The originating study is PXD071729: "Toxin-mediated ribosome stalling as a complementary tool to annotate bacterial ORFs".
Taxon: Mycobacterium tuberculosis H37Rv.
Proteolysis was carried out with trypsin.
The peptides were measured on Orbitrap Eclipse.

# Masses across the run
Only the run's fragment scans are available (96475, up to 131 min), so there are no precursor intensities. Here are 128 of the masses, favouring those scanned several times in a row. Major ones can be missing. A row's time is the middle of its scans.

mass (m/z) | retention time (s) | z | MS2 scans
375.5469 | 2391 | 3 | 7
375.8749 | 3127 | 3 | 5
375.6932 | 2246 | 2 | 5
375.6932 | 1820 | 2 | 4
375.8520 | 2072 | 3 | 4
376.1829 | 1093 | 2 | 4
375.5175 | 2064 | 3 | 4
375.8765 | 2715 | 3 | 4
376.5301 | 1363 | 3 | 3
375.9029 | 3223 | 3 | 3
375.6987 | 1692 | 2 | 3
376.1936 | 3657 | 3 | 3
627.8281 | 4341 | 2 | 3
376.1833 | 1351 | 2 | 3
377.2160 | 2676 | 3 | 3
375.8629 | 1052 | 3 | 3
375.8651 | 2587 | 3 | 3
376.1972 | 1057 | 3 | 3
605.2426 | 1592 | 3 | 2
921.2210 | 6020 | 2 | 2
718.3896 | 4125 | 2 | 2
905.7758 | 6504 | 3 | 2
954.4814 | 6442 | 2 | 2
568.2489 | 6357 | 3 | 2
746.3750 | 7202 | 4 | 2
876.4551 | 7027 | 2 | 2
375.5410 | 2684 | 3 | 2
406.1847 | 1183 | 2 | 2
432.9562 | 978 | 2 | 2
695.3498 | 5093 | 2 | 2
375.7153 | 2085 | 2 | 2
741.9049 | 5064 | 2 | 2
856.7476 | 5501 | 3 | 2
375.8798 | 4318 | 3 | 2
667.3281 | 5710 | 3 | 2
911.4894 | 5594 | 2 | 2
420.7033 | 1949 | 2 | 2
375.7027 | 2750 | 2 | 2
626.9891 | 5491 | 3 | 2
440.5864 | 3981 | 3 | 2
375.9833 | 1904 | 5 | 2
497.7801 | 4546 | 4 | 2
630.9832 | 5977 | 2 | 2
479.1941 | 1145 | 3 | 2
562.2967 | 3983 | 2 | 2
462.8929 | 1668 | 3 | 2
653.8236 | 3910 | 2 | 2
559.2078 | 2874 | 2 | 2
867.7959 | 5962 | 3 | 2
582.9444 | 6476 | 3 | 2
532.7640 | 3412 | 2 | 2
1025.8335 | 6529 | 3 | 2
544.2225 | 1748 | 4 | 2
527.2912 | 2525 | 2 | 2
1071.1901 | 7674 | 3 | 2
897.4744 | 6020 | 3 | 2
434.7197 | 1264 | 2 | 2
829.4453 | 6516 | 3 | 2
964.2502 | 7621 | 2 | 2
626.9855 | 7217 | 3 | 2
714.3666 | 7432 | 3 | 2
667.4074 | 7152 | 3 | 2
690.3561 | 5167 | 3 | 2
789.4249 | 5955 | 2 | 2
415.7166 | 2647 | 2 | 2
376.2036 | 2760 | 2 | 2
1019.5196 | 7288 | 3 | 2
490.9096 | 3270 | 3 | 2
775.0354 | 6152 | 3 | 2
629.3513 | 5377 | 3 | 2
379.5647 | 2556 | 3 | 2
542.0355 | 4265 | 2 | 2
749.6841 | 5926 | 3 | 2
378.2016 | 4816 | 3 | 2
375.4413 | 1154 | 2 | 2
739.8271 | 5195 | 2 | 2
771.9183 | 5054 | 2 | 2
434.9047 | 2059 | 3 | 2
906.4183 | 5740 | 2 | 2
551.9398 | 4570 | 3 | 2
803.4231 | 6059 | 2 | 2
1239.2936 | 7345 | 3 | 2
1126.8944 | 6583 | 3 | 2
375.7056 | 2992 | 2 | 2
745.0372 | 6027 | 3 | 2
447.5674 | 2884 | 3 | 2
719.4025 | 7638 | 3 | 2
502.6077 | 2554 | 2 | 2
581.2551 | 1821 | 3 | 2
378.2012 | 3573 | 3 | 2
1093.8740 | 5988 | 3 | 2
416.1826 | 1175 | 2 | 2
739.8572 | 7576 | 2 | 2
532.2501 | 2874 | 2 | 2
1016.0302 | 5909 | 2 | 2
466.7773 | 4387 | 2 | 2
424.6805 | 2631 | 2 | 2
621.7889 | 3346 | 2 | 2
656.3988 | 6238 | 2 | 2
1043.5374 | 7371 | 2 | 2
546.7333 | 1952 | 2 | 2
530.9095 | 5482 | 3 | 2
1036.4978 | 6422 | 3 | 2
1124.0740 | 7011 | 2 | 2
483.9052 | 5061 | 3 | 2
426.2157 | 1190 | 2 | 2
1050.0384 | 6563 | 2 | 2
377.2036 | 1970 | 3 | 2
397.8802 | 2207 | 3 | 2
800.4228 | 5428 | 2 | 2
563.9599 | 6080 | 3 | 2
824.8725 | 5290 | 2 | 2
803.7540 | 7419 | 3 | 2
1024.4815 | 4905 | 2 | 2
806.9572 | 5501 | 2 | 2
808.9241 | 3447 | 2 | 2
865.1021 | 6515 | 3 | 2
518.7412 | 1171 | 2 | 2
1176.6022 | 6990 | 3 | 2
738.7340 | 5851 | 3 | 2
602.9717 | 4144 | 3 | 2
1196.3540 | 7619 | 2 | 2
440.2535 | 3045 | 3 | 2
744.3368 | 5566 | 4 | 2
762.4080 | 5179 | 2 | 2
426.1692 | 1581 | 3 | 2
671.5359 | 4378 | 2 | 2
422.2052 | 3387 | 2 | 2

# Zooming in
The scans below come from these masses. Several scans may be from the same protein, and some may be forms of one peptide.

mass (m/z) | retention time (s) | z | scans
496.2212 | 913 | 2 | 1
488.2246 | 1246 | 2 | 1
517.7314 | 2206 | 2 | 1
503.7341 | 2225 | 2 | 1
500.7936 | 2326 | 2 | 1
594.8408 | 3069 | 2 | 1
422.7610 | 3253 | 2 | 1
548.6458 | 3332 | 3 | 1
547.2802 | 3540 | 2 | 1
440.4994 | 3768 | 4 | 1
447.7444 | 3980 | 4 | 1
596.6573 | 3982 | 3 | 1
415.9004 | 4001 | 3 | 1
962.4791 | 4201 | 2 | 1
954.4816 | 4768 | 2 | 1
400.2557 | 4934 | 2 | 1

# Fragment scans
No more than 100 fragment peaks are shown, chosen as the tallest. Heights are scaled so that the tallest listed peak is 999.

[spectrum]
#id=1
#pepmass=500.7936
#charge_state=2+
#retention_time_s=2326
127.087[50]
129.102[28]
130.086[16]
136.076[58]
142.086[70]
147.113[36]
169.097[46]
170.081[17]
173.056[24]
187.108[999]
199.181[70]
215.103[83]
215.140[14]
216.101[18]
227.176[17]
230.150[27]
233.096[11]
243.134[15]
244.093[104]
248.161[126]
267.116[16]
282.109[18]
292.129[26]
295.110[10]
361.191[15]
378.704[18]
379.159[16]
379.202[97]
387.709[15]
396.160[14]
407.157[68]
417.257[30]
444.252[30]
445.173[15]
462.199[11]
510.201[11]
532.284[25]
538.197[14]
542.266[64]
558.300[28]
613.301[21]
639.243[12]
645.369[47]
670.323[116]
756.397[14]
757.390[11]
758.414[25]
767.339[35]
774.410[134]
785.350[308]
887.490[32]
Identified fragments:
417.257	y3
532.284	y4
645.369	y5
774.410	y6
387.709	y6++
887.490	y7
444.252	y7++
227.176	b2
756.397	y6-H2O
757.390	y6-NH3
378.704	y6-H2O++
199.181	a2
Match: IIELDKNR
How sure: secure
From: Small ribosomal subunit protein bS1 (rpsA, P9WH43)
Further peaks fit a co-eluting peptide: DVDGAYMTK (2+), giving y1 147.113, b2 215.103, y2 248.161, y3 379.202, y4 542.266, y5 613.301, y6 670.323, y7 785.350

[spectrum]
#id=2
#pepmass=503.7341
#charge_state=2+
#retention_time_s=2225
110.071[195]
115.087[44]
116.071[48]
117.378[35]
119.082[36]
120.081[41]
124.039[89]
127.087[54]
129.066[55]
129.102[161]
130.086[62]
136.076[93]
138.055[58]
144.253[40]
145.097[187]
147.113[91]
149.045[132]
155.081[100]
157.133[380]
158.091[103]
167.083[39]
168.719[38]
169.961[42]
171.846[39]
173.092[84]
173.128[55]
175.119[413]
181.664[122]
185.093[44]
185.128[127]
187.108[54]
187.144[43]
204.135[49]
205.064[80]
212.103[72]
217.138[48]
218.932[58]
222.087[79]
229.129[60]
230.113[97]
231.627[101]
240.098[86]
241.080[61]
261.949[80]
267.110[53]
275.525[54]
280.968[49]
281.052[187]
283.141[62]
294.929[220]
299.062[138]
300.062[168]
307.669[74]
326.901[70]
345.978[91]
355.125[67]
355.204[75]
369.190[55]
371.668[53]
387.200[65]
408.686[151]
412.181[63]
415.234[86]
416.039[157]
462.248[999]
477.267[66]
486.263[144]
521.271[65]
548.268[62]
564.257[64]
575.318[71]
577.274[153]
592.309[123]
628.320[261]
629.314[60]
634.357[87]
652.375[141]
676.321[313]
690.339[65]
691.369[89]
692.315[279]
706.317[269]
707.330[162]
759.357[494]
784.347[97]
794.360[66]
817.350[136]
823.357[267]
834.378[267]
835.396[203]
Identified fragments:
175.119	y1
462.248	y3
577.274	y4
706.317	y5
834.378	y6
173.092	b2
158.091	y1-NH3
817.350	y6-NH3
408.686	y6-H2O++
155.081	b2-H2O
283.141	b3-H2O
412.181	b4-H2O
145.097	a2
Match: ATQEDPW(+3.99)R
How sure: probable
From: Small ribosomal subunit protein bS1 (rpsA, P9WH43)

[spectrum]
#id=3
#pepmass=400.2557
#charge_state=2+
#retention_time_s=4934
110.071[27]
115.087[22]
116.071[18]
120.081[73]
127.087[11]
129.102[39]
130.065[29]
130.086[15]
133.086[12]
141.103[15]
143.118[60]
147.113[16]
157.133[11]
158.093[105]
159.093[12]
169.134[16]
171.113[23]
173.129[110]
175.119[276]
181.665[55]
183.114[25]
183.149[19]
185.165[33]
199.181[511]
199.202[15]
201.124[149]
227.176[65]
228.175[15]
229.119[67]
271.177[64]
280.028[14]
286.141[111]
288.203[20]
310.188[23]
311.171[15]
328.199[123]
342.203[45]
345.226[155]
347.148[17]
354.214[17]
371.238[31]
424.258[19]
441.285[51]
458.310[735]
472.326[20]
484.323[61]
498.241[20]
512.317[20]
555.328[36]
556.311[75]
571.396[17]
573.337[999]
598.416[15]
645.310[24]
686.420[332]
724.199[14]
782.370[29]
Identified fragments:
175.119	y1
288.203	y2
345.226	y3
458.310	y4
573.337	y5
686.420	y6
227.176	b2
342.203	b3
158.093	y1-NH3
271.177	y2-NH3
328.199	y3-NH3
441.285	y4-NH3
555.328	y5-H2O
556.311	y5-NH3
199.181	a2
143.118	internal LG-CO
171.113	internal LG
201.124	internal LD-CO
229.119	internal LD
286.141	internal DLG
Match: LLDLGLR
How sure: uncertain
Other contenders: ILDIGLR - uncertain
I/L variants: identical fragment masses.
From: Small ribosomal subunit protein bS1 (rpsA, P9WH43) (or a close relative)

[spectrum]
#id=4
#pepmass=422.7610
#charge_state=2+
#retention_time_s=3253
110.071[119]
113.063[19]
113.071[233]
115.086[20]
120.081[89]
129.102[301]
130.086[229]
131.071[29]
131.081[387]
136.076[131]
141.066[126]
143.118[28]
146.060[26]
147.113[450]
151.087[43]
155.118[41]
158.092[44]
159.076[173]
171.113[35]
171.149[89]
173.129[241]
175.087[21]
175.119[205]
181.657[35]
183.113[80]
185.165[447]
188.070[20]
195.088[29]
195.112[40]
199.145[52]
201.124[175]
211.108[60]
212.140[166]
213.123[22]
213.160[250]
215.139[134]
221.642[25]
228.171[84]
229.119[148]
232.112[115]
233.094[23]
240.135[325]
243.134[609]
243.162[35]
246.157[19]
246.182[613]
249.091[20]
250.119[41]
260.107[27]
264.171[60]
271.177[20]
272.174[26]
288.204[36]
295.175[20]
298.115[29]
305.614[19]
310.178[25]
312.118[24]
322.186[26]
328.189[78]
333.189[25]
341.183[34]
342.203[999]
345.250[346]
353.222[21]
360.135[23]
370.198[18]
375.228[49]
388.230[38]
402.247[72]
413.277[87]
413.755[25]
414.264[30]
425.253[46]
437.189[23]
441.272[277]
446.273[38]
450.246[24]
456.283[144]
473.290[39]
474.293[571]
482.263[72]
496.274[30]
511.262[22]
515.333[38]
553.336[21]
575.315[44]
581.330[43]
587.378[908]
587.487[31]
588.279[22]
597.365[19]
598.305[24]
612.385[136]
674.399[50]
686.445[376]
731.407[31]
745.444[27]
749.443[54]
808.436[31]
Identified fragments:
147.113	y1
246.182	y2
345.250	y3
474.293	y4
587.378	y5
686.445	y6
159.076	b2
129.102	y1-H2O
130.086	y1-NH3
228.171	y2-H2O
456.283	y4-H2O
141.066	b2-H2O
240.135	b3-H2O
353.222	b4-H2O
482.263	b5-H2O
581.330	b6-H2O
131.081	a2
413.755	precursor-H2O++
171.149	internal VV-CO
173.129	internal TV-CO
183.113	internal TV-H2O
185.165	internal VI-CO
199.145	internal VV
201.124	internal TV
211.108	internal EV-H2O
213.160	internal VI
215.139	internal IE-CO
229.119	internal EV
243.134	internal IE
310.178	internal EVV-H2O
328.189	internal EVV
342.203	internal VIE
441.272	internal VIEV
Match: GTVIEVVK
How sure: secure
From: Small ribosomal subunit protein bS1 (rpsA, P9WH43)

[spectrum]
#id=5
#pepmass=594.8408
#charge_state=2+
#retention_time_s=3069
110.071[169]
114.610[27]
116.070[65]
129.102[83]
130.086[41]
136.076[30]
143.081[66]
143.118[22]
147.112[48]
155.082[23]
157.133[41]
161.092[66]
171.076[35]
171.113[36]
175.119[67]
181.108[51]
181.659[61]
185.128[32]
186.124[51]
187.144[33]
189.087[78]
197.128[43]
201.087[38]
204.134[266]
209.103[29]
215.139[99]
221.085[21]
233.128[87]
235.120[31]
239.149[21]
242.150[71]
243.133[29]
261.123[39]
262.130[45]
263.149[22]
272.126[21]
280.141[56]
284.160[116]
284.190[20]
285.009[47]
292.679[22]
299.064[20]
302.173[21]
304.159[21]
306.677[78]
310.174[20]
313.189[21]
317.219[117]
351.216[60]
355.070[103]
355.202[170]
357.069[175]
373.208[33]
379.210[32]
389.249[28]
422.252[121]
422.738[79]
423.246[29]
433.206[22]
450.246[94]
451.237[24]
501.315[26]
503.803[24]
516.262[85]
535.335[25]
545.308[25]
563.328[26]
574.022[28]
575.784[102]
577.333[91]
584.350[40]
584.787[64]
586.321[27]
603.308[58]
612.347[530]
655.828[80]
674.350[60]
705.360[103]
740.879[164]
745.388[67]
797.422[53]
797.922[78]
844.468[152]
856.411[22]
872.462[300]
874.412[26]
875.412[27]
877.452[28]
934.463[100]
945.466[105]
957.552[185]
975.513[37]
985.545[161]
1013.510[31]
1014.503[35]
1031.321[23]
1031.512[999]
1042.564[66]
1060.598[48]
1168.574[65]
Identified fragments:
147.112	y1
204.134	y2
317.219	y3
577.333	y5
545.308	y9++
612.347	b5
306.677	b5++
355.202	b6++
872.462	b7
985.545	b8
1042.564	b9
129.102	y1-H2O
130.086	y1-NH3
186.124	y2-H2O
239.149	b2-NH3
584.350	a5
844.468	a7
957.552	a8
586.321	precursor-NH3++
136.076	immonium Y
Match: VRDLQPYIGK
How sure: secure
From: Small ribosomal subunit protein bS1 (rpsA, P9WH43)

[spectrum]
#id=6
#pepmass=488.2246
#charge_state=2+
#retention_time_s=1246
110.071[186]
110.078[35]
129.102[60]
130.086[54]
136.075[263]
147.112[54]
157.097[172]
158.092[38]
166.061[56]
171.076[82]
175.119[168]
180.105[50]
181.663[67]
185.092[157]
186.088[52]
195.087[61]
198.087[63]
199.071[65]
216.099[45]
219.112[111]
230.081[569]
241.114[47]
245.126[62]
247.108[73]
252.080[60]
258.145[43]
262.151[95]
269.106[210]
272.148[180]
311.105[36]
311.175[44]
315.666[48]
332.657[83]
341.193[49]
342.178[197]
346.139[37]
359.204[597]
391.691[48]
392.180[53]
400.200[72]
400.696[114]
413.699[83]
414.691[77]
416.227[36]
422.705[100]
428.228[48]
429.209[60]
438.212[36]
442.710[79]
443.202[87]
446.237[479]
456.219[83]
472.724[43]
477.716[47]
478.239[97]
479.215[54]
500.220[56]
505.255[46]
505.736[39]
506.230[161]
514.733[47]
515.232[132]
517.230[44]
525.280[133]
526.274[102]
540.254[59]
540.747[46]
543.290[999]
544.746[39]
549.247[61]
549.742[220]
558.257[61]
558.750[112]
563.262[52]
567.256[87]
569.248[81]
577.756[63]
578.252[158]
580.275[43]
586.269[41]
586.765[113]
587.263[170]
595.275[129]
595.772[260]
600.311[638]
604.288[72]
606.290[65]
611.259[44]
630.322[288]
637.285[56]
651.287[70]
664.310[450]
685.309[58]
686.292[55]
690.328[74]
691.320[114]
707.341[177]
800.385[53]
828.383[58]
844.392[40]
Identified fragments:
147.112	y1
606.290	y5
707.341	y6
844.392	y7
422.705	y7++
269.106	b2
569.248	b5
129.102	y1-H2O
130.086	y1-NH3
258.145	y2-H2O
413.699	y7-H2O++
241.114	a2
479.215	precursor-H2O++
110.071	immonium H
Match: MHTAQMEK
How sure: probable
From: Small ribosomal subunit protein bS1 (rpsA, P9WH43)

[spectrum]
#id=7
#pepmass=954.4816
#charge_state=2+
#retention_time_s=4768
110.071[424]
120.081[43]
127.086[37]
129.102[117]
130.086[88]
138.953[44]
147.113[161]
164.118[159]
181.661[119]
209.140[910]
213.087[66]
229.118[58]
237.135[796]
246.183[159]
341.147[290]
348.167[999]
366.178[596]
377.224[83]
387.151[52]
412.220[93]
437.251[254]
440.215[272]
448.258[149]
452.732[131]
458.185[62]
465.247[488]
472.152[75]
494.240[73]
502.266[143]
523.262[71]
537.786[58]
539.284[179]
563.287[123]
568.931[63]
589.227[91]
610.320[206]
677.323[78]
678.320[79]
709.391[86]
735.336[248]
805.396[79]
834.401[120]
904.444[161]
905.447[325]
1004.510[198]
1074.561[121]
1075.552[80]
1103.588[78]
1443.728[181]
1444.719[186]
Identified fragments:
147.113	y1
246.183	y2
377.224	y3
448.258	y4
563.287	y5
678.320	y6
735.336	y7
834.401	y8
905.447	y9
1004.510	y10
1103.588	y11
1443.728	y14
237.135	b2
366.178	b3
465.247	b4
677.323	b6
805.396	b7
904.444	b8
502.266	b9++
1074.561	b10
537.786	b10++
129.102	y1-H2O
130.086	y1-NH3
494.240	y10-NH3++
348.167	b3-H2O
209.140	a2
437.251	a4
213.087	internal PD
229.118	internal VE
341.147	internal PDQ
387.151	internal VGDD
440.215	internal VPDQ
539.284	internal PDQVV
610.320	internal PDQVVA
110.071	immonium H
1444.719	y14 isotope
Match: HVEVPDQVVAVGDDAMVK
How sure: secure
From: Small ribosomal subunit protein bS1 (rpsA, P9WH43)

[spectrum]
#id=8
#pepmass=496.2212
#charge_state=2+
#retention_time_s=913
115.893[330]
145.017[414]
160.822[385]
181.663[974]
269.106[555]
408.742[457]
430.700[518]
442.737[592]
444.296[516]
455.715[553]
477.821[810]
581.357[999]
Identified fragments:
430.700	y7++
269.106	b2
Match: MHTAQM(+15.99)EK
How sure: probable
From: Small ribosomal subunit protein bS1 (rpsA, P9WH43)

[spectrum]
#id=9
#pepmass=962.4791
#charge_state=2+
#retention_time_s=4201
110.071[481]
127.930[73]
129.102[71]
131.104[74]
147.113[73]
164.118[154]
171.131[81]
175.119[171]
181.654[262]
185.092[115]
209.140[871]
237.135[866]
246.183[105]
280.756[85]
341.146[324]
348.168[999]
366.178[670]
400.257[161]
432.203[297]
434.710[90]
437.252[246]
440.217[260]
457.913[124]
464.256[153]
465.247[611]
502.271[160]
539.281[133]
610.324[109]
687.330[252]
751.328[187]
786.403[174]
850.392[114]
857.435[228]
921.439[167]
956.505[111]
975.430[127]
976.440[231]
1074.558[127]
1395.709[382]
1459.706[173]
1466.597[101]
Against scan 7, this peptide measures about 16.00 Da heavier. The peaks in common include scan 7's b2, b3, b4, b9++, b10, y1 and y2. Shifted by that mass: that scan's y4 to 464.256, y7 to 751.328, y8 to 850.392, y9 to 921.439, y14 to 1459.706.
Identified fragments:
147.113	y1
246.183	y2
464.256	y4
751.328	y7
850.392	y8
921.439	y9
1459.706	y14
237.135	b2
366.178	b3
465.247	b4
502.271	b9++
1074.558	b10
129.102	y1-H2O
400.257	y4-CH4SO
687.330	y7-CH4SO
786.403	y8-CH4SO
857.435	y9-CH4SO
956.505	y10-CH4SO
1395.709	y14-CH4SO
348.168	b3-H2O
209.140	a2
437.252	a4
341.146	internal PDQ
440.217	internal VPDQ
539.281	internal PDQVV
610.324	internal PDQVVA
110.071	immonium H
Match: HVEVPDQVVAVGDDAM(+15.99)VK
How sure: secure
From: Small ribosomal subunit protein bS1 (rpsA, P9WH43)

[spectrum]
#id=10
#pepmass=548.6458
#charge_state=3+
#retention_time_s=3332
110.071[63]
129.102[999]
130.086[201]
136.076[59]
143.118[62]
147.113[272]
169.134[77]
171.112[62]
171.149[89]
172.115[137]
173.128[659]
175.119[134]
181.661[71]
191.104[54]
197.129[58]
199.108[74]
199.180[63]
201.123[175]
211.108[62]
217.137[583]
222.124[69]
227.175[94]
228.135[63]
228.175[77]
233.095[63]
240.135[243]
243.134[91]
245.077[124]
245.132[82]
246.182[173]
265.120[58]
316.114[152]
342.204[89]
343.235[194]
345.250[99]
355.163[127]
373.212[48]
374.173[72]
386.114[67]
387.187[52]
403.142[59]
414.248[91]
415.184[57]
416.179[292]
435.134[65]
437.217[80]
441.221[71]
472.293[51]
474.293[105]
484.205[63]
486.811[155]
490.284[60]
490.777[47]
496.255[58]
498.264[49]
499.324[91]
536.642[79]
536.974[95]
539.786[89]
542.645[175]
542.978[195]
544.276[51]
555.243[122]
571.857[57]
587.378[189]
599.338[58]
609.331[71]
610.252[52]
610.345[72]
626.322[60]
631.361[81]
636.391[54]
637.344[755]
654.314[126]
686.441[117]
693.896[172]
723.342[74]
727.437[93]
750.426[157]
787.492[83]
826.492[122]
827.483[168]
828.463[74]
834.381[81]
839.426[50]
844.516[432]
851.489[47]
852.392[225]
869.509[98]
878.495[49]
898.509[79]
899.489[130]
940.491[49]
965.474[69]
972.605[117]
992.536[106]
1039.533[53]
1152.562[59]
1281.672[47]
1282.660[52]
Relative to scan 4, the neutral mass is about 799.41 Da heavier. Recurring here: scan 4's y1, y2, y3, y4, y5 and y6.
Identified fragments:
147.113	y1
246.182	y2
345.250	y3
173.128	y3++
474.293	y4
587.378	y5
686.441	y6
787.492	y7
844.516	y8
972.605	y9
486.811	y9++
571.857	y11++
693.896	y13++
129.102	y1-H2O
130.086	y1-NH3
827.483	y8-NH3
414.248	y8-NH3++
240.135	b2-H2O
355.163	b3-H2O
484.205	b4-H2O
555.243	b5-H2O
654.314	b6-H2O
839.426	b8-H2O
1039.533	b10-H2O
1281.672	b12-H2O
1282.660	b12-NH3
542.645	precursor-H2O+++
316.114	internal DEA
342.204	internal VIE
415.184	internal DEAV
542.978	precursor-H2O+++ isotope
Match: EKDEAVKGTVIEVVK
How sure: secure
From: Small ribosomal subunit protein bS1 (rpsA, P9WH43)
Further peaks fit a co-eluting peptide: TVEYC(+57.02)NQLPVHER (3+), giving y1 175.119, b2 201.123, y3 441.221, y5 637.344, y6 750.426, y9 1152.562

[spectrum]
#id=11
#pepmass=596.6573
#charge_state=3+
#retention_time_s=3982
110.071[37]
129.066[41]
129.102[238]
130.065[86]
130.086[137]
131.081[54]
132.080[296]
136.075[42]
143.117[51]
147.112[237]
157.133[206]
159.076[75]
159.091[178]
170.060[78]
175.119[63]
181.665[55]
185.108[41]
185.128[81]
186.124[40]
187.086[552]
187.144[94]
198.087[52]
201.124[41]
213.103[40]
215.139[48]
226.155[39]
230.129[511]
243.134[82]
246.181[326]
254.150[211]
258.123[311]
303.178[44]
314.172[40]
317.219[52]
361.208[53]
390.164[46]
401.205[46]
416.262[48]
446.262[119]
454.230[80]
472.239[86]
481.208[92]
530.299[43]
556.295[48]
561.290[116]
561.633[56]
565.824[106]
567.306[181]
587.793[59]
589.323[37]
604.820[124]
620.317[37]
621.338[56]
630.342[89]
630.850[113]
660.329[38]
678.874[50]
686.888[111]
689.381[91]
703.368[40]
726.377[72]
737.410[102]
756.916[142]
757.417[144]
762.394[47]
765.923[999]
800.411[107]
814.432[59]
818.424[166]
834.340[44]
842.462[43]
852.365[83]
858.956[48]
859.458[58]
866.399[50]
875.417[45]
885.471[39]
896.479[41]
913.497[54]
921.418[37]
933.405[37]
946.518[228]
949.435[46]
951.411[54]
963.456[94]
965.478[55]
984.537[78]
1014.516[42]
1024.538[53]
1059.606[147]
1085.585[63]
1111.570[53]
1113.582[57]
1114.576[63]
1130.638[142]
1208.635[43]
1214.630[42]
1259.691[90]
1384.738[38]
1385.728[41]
Identified fragments:
147.112	y1
246.181	y2
317.219	y3
446.262	y4
561.290	y5
689.381	y6
818.424	y7
946.518	y8
1059.606	y9
530.299	y9++
1130.638	y10
565.824	y10++
1259.691	y11
630.342	y11++
686.888	y12++
737.410	y13++
765.923	y14++
858.956	y15++
258.123	b2
129.102	y1-H2O
130.086	y1-NH3
800.411	y7-H2O
401.205	y7-NH3++
621.338	y11-H2O++
756.916	y14-H2O++
757.417	y14-NH3++
230.129	a2
131.081	internal GT-CO
157.133	internal AL-CO
159.076	internal GT
185.128	internal AL
187.144	internal TI-CO
215.139	internal TI
243.134	internal IE
314.172	internal IEA
159.091	immonium W
630.850	y11++ isotope
859.458	y15++ isotope
Match: AWGTIEALKEKDEAVK
How sure: secure
From: Small ribosomal subunit protein bS1 (rpsA, P9WH43)

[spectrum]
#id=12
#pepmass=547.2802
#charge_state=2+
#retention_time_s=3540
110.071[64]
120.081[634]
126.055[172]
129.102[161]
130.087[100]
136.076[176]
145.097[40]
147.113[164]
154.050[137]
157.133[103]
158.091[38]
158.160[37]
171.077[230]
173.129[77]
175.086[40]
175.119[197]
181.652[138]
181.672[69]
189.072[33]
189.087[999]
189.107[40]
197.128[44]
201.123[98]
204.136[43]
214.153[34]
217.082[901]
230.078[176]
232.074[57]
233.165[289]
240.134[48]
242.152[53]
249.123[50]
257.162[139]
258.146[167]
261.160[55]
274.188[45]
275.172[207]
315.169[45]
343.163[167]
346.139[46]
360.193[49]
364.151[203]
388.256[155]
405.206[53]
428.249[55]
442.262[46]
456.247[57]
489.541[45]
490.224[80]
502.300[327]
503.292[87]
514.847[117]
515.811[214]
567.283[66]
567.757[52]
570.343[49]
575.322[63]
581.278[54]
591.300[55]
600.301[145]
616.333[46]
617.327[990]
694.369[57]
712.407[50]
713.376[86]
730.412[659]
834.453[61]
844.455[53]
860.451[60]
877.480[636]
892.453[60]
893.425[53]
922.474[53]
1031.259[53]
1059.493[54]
Identified fragments:
147.113	y1
275.172	y2
388.256	y3
502.300	y4
617.327	y5
730.412	y6
877.480	y7
217.082	b2
364.151	b3
129.102	y1-H2O
130.087	y1-NH3
257.162	y2-H2O
258.146	y2-NH3
600.301	y5-NH3
860.451	y7-NH3
346.139	b3-H2O
189.087	a2
230.078	internal N(+0.98)N
233.165	internal FL-CO
242.152	internal LQ
261.160	internal FL
343.163	internal LN(+0.98)N
456.247	internal LN(+0.98)NL
120.081	immonium F
Match: SEFLN(+0.98)NLQK
How sure: favoured
Other contenders: SEFLNN(+0.98)LQK - outside chance
Localization is not certain.
From: Small ribosomal subunit protein bS1 (rpsA, P9WH43)

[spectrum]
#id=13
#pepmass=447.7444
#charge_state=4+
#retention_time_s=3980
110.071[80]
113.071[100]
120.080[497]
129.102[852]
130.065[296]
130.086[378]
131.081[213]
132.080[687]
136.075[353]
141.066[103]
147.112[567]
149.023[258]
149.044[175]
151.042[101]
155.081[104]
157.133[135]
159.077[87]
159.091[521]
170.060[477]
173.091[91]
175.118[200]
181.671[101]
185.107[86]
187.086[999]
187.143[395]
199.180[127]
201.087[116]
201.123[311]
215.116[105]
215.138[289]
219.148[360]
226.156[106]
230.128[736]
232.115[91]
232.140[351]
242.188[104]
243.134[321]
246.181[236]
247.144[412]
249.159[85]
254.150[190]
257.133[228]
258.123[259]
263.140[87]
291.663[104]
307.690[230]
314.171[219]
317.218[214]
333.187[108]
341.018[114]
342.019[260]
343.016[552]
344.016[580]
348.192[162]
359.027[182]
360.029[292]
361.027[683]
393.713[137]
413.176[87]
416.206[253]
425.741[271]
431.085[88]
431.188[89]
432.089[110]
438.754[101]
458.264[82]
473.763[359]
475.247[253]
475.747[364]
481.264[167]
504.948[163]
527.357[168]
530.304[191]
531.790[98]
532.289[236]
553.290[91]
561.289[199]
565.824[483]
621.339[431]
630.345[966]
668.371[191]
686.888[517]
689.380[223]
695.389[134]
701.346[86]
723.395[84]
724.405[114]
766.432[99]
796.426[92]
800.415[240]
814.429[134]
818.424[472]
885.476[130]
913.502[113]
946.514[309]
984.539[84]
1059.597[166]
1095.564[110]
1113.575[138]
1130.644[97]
Same neutral mass as scan 11, at another charge and at about the same time. Recurring here: that scan's y7, y8, y9, y9++, y10, y10++, y11++ and y12++.
Identified fragments:
147.112	y1
246.181	y2
317.218	y3
561.289	y5
689.380	y6
818.424	y7
946.514	y8
473.763	y8++
1059.597	y9
530.304	y9++
1130.644	y10
565.824	y10++
630.345	y11++
686.888	y12++
458.264	y12+++
258.123	b2
129.102	y1-H2O
130.086	y1-NH3
800.415	y7-H2O
621.339	y11-H2O++
230.128	a2
314.171	internal IEA
159.091	immonium W
Match: AWGTIEALKEKDEAVK
How sure: secure
From: Small ribosomal subunit protein bS1 (rpsA, P9WH43)

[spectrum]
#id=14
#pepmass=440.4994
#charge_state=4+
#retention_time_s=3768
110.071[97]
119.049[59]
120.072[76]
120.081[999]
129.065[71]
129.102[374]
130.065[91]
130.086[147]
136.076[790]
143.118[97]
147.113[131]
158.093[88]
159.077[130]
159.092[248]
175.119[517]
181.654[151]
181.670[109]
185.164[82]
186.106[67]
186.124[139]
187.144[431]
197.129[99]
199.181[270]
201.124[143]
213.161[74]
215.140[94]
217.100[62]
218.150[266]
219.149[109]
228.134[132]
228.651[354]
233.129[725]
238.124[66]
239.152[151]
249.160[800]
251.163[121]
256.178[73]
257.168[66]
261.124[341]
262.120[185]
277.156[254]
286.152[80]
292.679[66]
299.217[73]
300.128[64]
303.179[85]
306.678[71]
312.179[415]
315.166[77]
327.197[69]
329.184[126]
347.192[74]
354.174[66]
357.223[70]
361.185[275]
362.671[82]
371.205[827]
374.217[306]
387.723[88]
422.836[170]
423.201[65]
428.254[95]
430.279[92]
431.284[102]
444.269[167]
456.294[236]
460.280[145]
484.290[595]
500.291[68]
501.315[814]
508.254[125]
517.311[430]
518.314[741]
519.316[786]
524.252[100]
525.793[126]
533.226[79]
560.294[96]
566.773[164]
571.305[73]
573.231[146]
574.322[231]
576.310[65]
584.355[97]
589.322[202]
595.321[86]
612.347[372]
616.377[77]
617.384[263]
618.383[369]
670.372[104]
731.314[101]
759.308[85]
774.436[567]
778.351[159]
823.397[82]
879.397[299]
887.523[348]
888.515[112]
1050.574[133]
Against scan 5, the neutral mass is about 570.30 Da heavier. Shared peaks include that scan's b5, b5++ and y1. Shifted by that mass: that scan's y2 to 774.436 (y7 here), y3 to 887.523 (y8 here).
Identified fragments:
147.113	y1
218.150	y2
347.192	y3
460.280	y4
589.322	y5
774.436	y7
387.723	y7++
887.523	y8
444.269	y8++
1050.574	y9
525.793	y9++
574.322	y10++
256.178	b2
371.205	b3
186.106	b3++
484.290	b4
612.347	b5
306.678	b5++
129.102	y1-H2O
130.086	y1-NH3
201.124	y2-NH3
329.184	y3-H2O
571.305	y5-H2O
239.152	b2-NH3
120.081	b2-NH3++
354.174	b3-NH3
595.321	b5-NH3
456.294	a4
584.355	a5
315.166	internal GKE
428.254	internal IGKE
136.076	immonium Y
Match: VRDLQPYIGKEIEAK
How sure: secure
From: Small ribosomal subunit protein bS1 (rpsA, P9WH43)
Further peaks fit a co-eluting peptide: GGFVSAALR (2+), giving y1 175.119, b3 262.120, b4 361.185, y4 430.279, y5 517.311, y6 616.377

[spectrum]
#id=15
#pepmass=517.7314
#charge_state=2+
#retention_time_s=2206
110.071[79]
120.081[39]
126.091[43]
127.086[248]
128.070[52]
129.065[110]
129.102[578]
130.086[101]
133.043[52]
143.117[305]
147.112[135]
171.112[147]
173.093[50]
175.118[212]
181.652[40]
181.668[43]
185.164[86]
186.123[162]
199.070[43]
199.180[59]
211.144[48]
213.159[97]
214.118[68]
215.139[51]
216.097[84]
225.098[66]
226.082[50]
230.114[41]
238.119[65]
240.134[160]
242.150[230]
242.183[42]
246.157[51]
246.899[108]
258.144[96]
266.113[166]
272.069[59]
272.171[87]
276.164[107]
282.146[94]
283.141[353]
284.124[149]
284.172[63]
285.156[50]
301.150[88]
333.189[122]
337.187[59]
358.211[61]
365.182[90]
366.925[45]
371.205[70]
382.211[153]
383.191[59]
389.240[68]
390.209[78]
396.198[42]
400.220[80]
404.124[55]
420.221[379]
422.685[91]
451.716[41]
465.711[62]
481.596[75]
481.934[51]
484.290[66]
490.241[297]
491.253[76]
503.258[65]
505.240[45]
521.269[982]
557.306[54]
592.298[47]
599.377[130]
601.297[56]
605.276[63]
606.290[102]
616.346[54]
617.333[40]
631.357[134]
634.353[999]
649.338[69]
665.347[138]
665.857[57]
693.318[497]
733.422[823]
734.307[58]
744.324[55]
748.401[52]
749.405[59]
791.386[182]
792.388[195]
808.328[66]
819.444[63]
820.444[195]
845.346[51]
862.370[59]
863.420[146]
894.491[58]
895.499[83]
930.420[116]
Identified fragments:
175.118	y1
490.241	y3
605.276	y4
734.307	y5
862.370	y6
173.093	b2
301.150	b3
845.346	y6-NH3
422.685	y6-H2O++
283.141	b3-H2O
284.124	b3-NH3
Match: ATQEDPW(+31.99)R
How sure: uncertain
From: Small ribosomal subunit protein bS1 (rpsA, P9WH43), if the peptide is right

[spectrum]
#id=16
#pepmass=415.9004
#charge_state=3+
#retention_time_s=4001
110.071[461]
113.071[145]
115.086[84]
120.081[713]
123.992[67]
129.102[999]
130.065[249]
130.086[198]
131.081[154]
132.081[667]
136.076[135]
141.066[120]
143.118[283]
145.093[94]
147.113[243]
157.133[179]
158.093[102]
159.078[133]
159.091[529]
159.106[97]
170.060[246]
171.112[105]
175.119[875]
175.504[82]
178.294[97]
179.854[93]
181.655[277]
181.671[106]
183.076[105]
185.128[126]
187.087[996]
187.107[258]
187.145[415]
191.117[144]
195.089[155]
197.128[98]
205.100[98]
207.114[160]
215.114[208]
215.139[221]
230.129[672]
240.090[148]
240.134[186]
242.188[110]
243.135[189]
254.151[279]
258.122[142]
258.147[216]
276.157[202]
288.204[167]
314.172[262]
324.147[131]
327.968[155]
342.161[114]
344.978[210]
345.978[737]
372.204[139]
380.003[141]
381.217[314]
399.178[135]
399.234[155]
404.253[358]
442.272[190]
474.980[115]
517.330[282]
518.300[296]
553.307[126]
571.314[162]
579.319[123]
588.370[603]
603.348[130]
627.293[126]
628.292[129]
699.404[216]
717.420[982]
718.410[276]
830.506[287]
Compared with scan 13, this peptide measures about 542.27 Da lighter. Shared peaks include scan 13's b2 and y1. Shifted by that mass: that scan's y7 to 276.157 (y2 here), y8 to 404.253 (y3 here), y9 to 517.330 (y4 here), y10 to 588.370 (y5 here).
Identified fragments:
147.113	y1
276.157	y2
404.253	y3
517.330	y4
588.370	y5
717.420	y6
830.506	y7
258.122	b2
129.102	y1-H2O
130.086	y1-NH3
258.147	y2-H2O
699.404	y6-H2O
579.319	y10-NH3++
230.129	a2
314.172	internal IEA
159.091	immonium W
Match: AWGTIEALKEK
How sure: secure
From: Small ribosomal subunit protein bS1 (rpsA, P9WH43)

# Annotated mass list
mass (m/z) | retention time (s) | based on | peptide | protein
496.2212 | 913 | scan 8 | MHTAQM(+15.99)EK | rpsA
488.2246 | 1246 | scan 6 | MHTAQMEK | rpsA
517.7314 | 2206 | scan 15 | ATQEDPW(+31.99)R (only a guess) | rpsA, if the peptide is right
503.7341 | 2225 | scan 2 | ATQEDPW(+3.99)R | rpsA
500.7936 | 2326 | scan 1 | IIELDKNR | rpsA
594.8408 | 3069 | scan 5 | VRDLQPYIGK | rpsA
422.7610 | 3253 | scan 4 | GTVIEVVK | rpsA
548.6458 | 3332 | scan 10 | EKDEAVKGTVIEVVK | rpsA
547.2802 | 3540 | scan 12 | SEFLN(+0.98)NLQK (site uncertain) | rpsA
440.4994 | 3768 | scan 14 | VRDLQPYIGKEIEAK | rpsA
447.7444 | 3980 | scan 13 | AWGTIEALKEKDEAVK | rpsA
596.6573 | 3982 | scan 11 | AWGTIEALKEKDEAVK | rpsA
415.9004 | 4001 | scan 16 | AWGTIEALKEK | rpsA
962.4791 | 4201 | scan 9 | HVEVPDQVVAVGDDAM(+15.99)VK | rpsA
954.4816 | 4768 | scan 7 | HVEVPDQVVAVGDDAMVK | rpsA
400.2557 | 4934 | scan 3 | LLDLGLR (I or L uncertain) | rpsA (or a close relative)

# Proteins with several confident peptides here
- Scans 1, 2, 3, 4, 5, 6, 7, 8, 9, 10, 11, 12, 13, 14 and 16: 12 peptides of Small ribosomal subunit protein bS1 (rpsA, P9WH43). These scans cover residues 112-135, 139-145, 158-180, 200-208, 278-285, 330-347 and 427-434 of its 481 residues. 1 of the peptides could also come from a close relative. Scan 15 may belong here too.